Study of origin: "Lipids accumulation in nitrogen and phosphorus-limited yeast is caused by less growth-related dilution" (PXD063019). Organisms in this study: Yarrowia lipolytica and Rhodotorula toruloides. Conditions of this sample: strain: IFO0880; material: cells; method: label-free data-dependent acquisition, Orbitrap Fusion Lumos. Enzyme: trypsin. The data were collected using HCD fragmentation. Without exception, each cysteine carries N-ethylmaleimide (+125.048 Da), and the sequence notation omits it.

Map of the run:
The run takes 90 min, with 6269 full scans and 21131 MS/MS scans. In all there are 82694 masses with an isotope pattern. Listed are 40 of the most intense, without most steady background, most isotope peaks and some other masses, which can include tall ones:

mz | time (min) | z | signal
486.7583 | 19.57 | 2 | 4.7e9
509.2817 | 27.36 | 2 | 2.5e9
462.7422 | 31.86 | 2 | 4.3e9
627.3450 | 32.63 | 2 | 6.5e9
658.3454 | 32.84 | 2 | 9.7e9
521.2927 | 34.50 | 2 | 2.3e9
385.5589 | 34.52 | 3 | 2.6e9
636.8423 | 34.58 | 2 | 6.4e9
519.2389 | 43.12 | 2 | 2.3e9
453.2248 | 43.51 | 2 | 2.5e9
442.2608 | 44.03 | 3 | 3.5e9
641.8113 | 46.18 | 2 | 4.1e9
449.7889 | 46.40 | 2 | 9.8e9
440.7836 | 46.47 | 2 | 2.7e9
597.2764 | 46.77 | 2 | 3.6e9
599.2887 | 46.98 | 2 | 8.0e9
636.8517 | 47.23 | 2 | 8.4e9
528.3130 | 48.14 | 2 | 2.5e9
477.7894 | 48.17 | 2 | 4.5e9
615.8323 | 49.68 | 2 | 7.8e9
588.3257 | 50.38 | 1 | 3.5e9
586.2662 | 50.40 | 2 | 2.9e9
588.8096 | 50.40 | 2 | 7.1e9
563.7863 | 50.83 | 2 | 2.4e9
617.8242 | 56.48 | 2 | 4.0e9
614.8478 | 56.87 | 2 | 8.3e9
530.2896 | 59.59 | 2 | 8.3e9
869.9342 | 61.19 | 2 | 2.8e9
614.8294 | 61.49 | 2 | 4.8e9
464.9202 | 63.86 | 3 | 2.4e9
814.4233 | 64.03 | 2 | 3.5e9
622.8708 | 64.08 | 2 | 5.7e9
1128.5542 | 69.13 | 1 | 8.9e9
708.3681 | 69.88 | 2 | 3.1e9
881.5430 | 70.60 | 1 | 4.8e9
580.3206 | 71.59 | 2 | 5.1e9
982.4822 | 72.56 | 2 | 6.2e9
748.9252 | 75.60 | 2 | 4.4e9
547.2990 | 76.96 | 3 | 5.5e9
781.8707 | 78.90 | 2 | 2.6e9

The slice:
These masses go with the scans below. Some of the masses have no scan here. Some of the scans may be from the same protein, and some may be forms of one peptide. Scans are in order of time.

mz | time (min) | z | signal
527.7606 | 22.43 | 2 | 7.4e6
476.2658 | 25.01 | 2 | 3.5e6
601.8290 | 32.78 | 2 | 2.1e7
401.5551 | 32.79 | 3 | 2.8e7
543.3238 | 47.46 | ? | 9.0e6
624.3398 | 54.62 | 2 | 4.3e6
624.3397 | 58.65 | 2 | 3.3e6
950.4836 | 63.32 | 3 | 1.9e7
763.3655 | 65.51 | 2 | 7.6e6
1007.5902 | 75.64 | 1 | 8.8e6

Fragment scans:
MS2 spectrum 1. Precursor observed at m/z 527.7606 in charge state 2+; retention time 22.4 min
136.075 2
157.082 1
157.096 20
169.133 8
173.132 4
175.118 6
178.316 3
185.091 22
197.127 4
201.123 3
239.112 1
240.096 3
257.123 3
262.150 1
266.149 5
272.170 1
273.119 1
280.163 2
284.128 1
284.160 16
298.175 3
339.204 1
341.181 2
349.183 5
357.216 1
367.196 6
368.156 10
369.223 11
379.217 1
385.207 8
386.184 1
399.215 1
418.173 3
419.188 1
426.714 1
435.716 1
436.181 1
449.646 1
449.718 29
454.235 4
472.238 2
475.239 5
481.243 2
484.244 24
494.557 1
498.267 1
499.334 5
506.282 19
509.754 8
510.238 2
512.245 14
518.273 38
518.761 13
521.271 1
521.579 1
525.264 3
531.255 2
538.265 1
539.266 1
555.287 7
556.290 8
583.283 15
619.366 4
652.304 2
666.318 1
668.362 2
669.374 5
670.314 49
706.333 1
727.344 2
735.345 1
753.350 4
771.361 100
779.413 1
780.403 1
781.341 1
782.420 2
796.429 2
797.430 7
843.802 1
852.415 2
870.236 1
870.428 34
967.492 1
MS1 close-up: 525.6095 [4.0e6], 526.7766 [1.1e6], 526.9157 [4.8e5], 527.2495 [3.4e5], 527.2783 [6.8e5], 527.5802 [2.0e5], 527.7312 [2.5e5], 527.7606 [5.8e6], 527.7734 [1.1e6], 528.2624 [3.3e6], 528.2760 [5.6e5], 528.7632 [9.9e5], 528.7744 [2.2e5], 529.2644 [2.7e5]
Assignment: SPVTSAYSSR
Reliability: confident, 99%
Source protein: Proteasome subunit beta (AAT19DRAFT_9115, A0A2T0AJ44)
Ions assigned: 136.075 Imm-Y; 157.096 a2; 169.133 int(PV-CO); 175.118 y1; 185.091 b2; 197.127 int(PV); 201.123 int(VT); 262.150 y2; 266.149 b3-H2O; 280.163 int(PVT-H2O); 284.160 b3; 298.175 int(PVT); 349.183 y3; 367.196 b4-H2O; 385.207 b4; 386.184 y7++; 426.714 y8-H2O++; 435.716 y8++; 472.238 b5; 475.239 y9-H2O++; 484.244 y9++; 512.245 y4; 518.761 parent-H2O++; 525.264 b6-H2O; 583.283 y5; 652.304 y6-H2O; 670.314 y6; 706.333 b7; 753.350 y7-H2O; 771.361 y7; 852.415 y8-H2O; 870.428 y8

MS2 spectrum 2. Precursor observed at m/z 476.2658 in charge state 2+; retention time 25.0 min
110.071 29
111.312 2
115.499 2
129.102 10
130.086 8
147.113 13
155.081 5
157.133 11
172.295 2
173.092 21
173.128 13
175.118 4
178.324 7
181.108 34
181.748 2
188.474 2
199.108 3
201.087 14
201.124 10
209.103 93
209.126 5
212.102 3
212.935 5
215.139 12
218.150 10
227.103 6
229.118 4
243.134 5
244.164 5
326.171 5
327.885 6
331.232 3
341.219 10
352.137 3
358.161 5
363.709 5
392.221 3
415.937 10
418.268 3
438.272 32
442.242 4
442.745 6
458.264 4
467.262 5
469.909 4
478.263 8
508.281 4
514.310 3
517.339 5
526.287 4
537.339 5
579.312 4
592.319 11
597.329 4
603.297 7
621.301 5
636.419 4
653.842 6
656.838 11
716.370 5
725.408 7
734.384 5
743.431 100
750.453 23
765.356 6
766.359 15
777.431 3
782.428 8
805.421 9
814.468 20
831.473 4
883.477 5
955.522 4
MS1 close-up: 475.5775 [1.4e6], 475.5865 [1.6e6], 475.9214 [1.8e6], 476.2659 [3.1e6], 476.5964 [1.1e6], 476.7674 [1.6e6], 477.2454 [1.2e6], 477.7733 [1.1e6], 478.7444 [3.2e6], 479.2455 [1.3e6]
Assignment: HAPEVSLAK
Reliability: confident, 99%
Source protein: CP-type G domain-containing protein (AAT19DRAFT_14363, A0A2T0ABG4)
Ions assigned: 110.071 Imm-H; 129.102 y1-H2O; 130.086 y1-NH3; 147.113 y1; 181.108 a2; 199.108 int(PE-CO); 201.124 y2-NH3; 209.103 b2; 218.150 y2; 227.103 int(PE); 229.118 int(EV); 326.171 int(PEV); 331.232 y3; 363.709 y7-NH3++; 418.268 y4; 467.262 parent-H2O++; 517.339 y5; 526.287 int(PEVSL); 597.329 int(PEVSLA); 621.301 b6; 716.370 b7-H2O; 734.384 b7; 743.431 y7; 777.431 a8; 805.421 b8; 814.468 y8

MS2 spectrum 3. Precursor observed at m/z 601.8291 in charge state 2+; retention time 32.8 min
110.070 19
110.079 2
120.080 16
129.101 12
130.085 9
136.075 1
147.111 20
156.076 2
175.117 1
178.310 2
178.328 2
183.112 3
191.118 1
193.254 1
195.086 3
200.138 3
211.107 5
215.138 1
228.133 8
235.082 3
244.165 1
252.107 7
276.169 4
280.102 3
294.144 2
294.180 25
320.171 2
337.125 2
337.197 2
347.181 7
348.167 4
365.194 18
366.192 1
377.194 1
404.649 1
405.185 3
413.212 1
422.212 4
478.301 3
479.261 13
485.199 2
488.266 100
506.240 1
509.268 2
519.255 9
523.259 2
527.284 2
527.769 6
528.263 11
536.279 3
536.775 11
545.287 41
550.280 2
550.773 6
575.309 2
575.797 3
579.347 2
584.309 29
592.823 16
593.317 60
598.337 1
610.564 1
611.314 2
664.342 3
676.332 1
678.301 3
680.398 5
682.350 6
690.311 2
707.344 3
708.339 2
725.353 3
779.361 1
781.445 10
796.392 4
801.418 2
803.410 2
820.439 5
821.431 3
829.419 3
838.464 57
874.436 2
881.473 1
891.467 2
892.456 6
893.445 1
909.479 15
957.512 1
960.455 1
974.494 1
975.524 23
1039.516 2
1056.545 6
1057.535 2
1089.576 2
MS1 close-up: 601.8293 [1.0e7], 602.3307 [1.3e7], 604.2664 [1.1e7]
Assignment: INHGTTTLAFK
Reliability: confident, 99%
Source protein: Proteasome subunit beta (AAT19DRAFT_9115, A0A2T0AJ44)
Ions assigned: 110.070 Imm-H; 120.080 Imm-F; 129.101 y1-H2O; 130.085 y1-NH3; 147.111 y1; 195.086 int(HG); 200.138 a2; 211.107 b2-NH3; 215.138 int(TL); 228.133 b2; 252.107 int(NH); 276.169 y2-H2O; 294.180 y2; 337.197 a3; 347.181 b3-H2O; 348.167 b3-NH3; 365.194 b3; 405.185 b4-NH3; 422.212 b4; 478.301 y4; 479.261 y9-H2O++; 488.266 y9++; 506.240 b5-NH3; 523.259 b5; 536.279 y10-H2O++; 536.775 y10-NH3++; 545.287 y10++; 579.347 y5; 592.823 parent-H2O++; 593.317 parent-NH3++; 680.398 y6; 707.344 b7-H2O; 708.339 b7-NH3; 725.353 b7; 781.445 y7; 820.439 b8-H2O; 838.464 y8; 891.467 b9-H2O; 892.456 b9-NH3; 909.479 b9; 957.512 y9-H2O; 975.524 y9; 1039.516 b10-NH3; 1056.545 b10; 1089.576 y10

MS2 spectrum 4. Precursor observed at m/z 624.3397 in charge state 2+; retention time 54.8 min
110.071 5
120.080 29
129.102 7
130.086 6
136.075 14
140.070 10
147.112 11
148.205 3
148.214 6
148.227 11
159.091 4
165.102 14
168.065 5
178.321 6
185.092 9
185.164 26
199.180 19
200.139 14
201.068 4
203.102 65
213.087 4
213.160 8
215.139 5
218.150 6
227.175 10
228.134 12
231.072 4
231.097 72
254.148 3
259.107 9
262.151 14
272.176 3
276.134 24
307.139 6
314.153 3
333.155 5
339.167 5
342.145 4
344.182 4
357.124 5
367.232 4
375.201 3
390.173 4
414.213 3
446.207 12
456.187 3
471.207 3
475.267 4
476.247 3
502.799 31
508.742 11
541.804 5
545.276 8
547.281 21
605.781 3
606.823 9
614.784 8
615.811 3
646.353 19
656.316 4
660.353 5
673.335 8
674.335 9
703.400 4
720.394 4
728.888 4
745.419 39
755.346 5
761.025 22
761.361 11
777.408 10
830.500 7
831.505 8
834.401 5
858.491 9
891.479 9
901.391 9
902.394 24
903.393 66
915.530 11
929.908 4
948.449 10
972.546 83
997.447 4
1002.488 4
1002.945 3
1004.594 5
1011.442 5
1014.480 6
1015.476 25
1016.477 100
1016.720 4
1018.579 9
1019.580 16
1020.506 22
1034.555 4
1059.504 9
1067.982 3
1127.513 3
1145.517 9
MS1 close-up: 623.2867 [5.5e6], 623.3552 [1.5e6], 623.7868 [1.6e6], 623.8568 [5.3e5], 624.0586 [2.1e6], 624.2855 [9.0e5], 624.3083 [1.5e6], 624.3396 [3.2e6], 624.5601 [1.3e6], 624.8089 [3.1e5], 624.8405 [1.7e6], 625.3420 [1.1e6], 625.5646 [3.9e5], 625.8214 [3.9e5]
Assignment: FQGGIVVAVDSR
Reliability: confident, 99%
Source protein: Proteasome subunit beta (AAT19DRAFT_9115, A0A2T0AJ44)
Ions assigned: 120.080 Imm-F; 228.134 int(GGI); 259.107 b2-NH3; 262.151 y2; 276.134 b2; 333.155 b3; 390.173 b4; 476.247 y4; 541.804 y11-H2O++; 547.281 y5; 646.353 y6; 745.419 y7; 858.491 y8; 915.530 y9; 972.546 y10
Probably co-isolated: TEICQVCAK [z=2] - 147.112 y1; 218.150 y2; 231.097 b2; 344.182 b3; 446.207 y3; 545.276 y4; 673.335 y5; 901.391 y6; 1014.480 y7

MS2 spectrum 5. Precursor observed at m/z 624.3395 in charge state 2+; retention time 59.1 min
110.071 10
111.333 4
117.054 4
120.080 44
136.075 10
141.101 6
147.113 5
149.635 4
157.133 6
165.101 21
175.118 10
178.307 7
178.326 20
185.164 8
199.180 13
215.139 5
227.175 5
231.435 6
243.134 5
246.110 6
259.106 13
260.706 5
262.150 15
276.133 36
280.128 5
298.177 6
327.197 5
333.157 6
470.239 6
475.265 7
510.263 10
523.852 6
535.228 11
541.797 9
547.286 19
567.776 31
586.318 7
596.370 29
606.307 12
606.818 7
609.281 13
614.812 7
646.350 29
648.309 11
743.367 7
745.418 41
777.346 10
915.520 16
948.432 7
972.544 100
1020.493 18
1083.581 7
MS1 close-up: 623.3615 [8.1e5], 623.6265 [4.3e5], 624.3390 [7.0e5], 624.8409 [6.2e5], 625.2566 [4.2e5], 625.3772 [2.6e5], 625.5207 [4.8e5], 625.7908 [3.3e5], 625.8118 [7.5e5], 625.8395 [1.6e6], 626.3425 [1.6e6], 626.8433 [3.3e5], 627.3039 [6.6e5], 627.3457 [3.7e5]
The same precursor as scan 4, but 4 min later. Shared peaks include that scan's b2, b3, y2, y5, y6, y7, y9 and y10.
Assignment: FQGGIVVAVDSR
Reliability: confident, 99%
Source protein: Proteasome subunit beta (AAT19DRAFT_9115, A0A2T0AJ44)
Ions assigned: 120.080 Imm-F; 175.118 y1; 259.106 b2-NH3; 262.150 y2; 276.133 b2; 333.157 b3; 541.797 y11-H2O++; 547.286 y5; 646.350 y6; 745.418 y7; 915.520 y9; 972.544 y10; 1083.581 y11-NH3

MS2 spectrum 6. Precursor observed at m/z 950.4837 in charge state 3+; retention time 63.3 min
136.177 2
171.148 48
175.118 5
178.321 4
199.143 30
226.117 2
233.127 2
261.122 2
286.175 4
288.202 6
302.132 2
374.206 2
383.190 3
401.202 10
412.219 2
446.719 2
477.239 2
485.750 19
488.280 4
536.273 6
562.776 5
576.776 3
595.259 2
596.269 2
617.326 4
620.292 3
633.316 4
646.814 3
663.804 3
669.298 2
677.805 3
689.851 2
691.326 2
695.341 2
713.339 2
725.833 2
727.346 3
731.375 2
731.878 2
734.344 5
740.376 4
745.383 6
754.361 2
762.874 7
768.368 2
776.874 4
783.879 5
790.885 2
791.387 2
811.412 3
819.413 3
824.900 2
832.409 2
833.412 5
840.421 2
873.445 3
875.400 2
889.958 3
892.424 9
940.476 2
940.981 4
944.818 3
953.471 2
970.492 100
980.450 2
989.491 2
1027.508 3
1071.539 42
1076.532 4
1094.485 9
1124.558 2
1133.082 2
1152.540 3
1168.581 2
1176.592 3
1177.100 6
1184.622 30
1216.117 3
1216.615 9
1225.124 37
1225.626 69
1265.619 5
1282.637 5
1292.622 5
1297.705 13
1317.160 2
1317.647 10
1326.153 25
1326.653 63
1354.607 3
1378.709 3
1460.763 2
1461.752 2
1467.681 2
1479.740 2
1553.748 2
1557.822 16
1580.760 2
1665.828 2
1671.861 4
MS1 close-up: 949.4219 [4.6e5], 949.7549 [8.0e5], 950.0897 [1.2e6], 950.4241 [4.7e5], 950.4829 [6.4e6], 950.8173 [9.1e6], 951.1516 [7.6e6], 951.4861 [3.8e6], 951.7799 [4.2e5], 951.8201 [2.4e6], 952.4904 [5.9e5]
Assignment: VVSDPSLNAASHNPYLLTPQQEAELR
Reliability: confident, 99%
Source protein: CP-type G domain-containing protein (AAT19DRAFT_14363, A0A2T0ABG4)
Ions assigned: 171.148 a2; 175.118 y1; 199.143 b2; 226.117 int(PQ); 233.127 int(PY-CO); 261.122 int(PY); 286.175 b3; 288.202 y2; 302.132 int(VSD); 374.206 int(PYL); 383.190 b4-H2O; 401.202 b4; 412.219 int(PSLN); 477.239 y8-NH3++; 485.750 y8++; 488.280 y4; 536.273 y9++; 617.326 y5; 646.814 b13++; 695.341 b14++; 745.383 y6; 776.874 b15++; 824.900 b16-NH3++; 833.412 b16++; 873.445 y7; 889.958 b17++; 940.476 b18++; 940.981 b18++ isotope; 953.471 y8-NH3; 970.492 y8; 1071.539 y9; 1076.532 y19++; 1124.558 y20-NH3++; 1133.082 y20++; 1176.592 y21++; 1177.100 y21++ isotope; 1184.622 y10; 1216.117 y22-H2O++; 1216.615 y22-NH3++; 1225.124 y22++; 1225.626 y22++ isotope; 1282.637 y23++; 1292.622 b13; 1297.705 y11; 1317.647 y24-NH3++; 1326.153 y24++; 1326.653 y24++ isotope; 1460.763 y12; 1557.822 y13; 1665.828 b16; 1671.861 y14

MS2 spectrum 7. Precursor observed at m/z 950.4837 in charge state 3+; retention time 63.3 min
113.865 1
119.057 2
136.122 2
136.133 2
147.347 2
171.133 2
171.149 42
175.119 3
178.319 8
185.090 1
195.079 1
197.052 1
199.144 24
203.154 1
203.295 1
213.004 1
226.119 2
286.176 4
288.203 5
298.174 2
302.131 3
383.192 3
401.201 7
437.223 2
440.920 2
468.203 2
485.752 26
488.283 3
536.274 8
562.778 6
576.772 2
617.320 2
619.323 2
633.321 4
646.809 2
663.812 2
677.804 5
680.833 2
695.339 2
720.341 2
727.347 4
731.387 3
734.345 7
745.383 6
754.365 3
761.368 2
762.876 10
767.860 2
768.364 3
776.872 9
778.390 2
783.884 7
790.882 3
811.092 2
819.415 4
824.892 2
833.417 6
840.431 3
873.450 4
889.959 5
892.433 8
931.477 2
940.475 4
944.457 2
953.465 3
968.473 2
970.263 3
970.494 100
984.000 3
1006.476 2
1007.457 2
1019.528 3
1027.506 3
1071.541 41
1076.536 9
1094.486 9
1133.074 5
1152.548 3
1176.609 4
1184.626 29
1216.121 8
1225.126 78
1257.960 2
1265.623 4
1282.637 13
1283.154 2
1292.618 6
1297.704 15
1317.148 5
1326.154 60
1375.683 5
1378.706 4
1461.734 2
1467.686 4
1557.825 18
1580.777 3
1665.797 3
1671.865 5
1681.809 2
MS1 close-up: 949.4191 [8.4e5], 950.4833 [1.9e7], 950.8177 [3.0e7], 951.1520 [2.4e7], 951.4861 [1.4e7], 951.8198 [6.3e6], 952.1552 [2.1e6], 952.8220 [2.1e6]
Same precursor as scan 6 and at about the same time. Shared peaks include that scan's y13, y14, y19++, y20++, y21++, y22++, y23++ and y24++.
Assignment: VVSDPSLNAASHNPYLLTPQQEAELR
Reliability: confident, 99%
Source protein: CP-type G domain-containing protein (AAT19DRAFT_14363, A0A2T0ABG4)
Ions assigned: 171.149 a2; 175.119 y1; 185.090 int(PS); 199.144 b2; 226.119 int(PQ); 286.176 b3; 288.203 y2; 298.174 int(PSL); 302.131 int(VSD); 383.192 b4-H2O; 401.201 b4; 437.223 y7++; 485.752 y8++; 488.283 y4; 536.274 y9++; 617.320 y5; 646.809 b13++; 695.339 b14++; 745.383 y6; 767.860 b15-H2O++; 768.364 b15-NH3++; 776.872 b15++; 824.892 b16-NH3++; 833.417 b16++; 873.450 y7; 889.959 b17++; 931.477 b18-H2O++; 940.475 b18++; 953.465 y8-NH3; 970.494 y8; 984.000 y17++; 1019.528 y18++; 1071.541 y9; 1076.536 y19++; 1133.074 y20++; 1176.609 y21++; 1184.626 y10; 1216.121 y22-H2O++; 1225.126 y22++; 1282.637 y23++; 1292.618 b13; 1297.704 y11; 1317.148 y24-H2O++; 1326.154 y24++; 1375.683 y25++; 1557.825 y13; 1671.865 y14

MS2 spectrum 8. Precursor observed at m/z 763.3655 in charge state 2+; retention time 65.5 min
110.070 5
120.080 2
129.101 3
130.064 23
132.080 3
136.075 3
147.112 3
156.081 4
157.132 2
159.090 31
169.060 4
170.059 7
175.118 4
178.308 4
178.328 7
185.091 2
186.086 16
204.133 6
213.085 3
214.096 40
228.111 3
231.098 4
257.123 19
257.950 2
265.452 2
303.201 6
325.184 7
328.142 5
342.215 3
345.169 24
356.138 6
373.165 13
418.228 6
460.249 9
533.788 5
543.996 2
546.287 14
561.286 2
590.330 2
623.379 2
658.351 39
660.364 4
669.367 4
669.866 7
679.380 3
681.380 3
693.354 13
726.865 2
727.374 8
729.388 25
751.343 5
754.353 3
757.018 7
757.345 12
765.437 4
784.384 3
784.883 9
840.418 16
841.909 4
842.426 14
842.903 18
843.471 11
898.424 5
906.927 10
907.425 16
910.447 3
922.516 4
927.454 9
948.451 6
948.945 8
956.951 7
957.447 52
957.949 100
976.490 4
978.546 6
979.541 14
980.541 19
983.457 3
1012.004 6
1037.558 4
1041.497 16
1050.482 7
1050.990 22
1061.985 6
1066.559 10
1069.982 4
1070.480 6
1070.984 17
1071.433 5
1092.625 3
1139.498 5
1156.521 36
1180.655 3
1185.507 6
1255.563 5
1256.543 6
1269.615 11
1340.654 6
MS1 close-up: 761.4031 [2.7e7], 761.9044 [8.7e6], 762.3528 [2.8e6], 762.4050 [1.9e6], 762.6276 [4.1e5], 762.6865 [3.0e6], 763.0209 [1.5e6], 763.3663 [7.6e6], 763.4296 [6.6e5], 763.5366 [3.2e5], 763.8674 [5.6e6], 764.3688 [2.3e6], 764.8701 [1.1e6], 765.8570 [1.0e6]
Assignment: ANALDNSFFGADVGK
Reliability: confident, 99%
Source protein: CP-type G domain-containing protein (AAT19DRAFT_14363, A0A2T0ABG4)
Ions assigned: 120.080 Imm-F; 129.101 y1-H2O; 147.112 y1; 169.060 b2-NH3; 186.086 b2; 204.133 y2; 257.123 b3; 303.201 y3; 418.228 y4; 546.287 y6; 693.354 y7; 754.353 parent-H2O++; 840.418 y8; 927.454 y9; 1041.497 y10; 1139.498 y11-NH3; 1156.521 y11; 1269.615 y12; 1340.654 y13

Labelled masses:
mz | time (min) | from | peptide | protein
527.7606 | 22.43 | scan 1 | SPVTSAYSSR | Proteasome subunit beta (A0A2T0AJ44)
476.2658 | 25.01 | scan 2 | HAPEVSLAK | CP-type G domain-containing protein (A0A2T0ABG4)
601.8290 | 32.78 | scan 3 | INHGTTTLAFK | Proteasome subunit beta (A0A2T0AJ44)
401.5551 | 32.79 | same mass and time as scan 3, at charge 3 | INHGTTTLAFK | Proteasome subunit beta (A0A2T0AJ44)
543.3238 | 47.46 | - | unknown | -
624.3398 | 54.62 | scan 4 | FQGGIVVAVDSR | Proteasome subunit beta (A0A2T0AJ44)
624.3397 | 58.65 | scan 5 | FQGGIVVAVDSR | Proteasome subunit beta (A0A2T0AJ44)
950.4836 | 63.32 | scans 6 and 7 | VVSDPSLNAASHNPYLLTPQQEAELR | CP-type G domain-containing protein (A0A2T0ABG4)
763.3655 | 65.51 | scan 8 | ANALDNSFFGADVGK | CP-type G domain-containing protein (A0A2T0ABG4)
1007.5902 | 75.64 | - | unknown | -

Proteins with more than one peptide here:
- Scans 1, 3, 4 and 5: 3 peptides of Proteasome subunit beta (AAT19DRAFT_9115, A0A2T0AJ44). These scans cover residues 11-20 and 78-100 of its 306 residues.
- Scans 2, 6, 7 and 8: 3 peptides of CP-type G domain-containing protein (AAT19DRAFT_14363, A0A2T0ABG4). These scans cover residues 93-118, 388-396 and 637-651 of its 689 residues.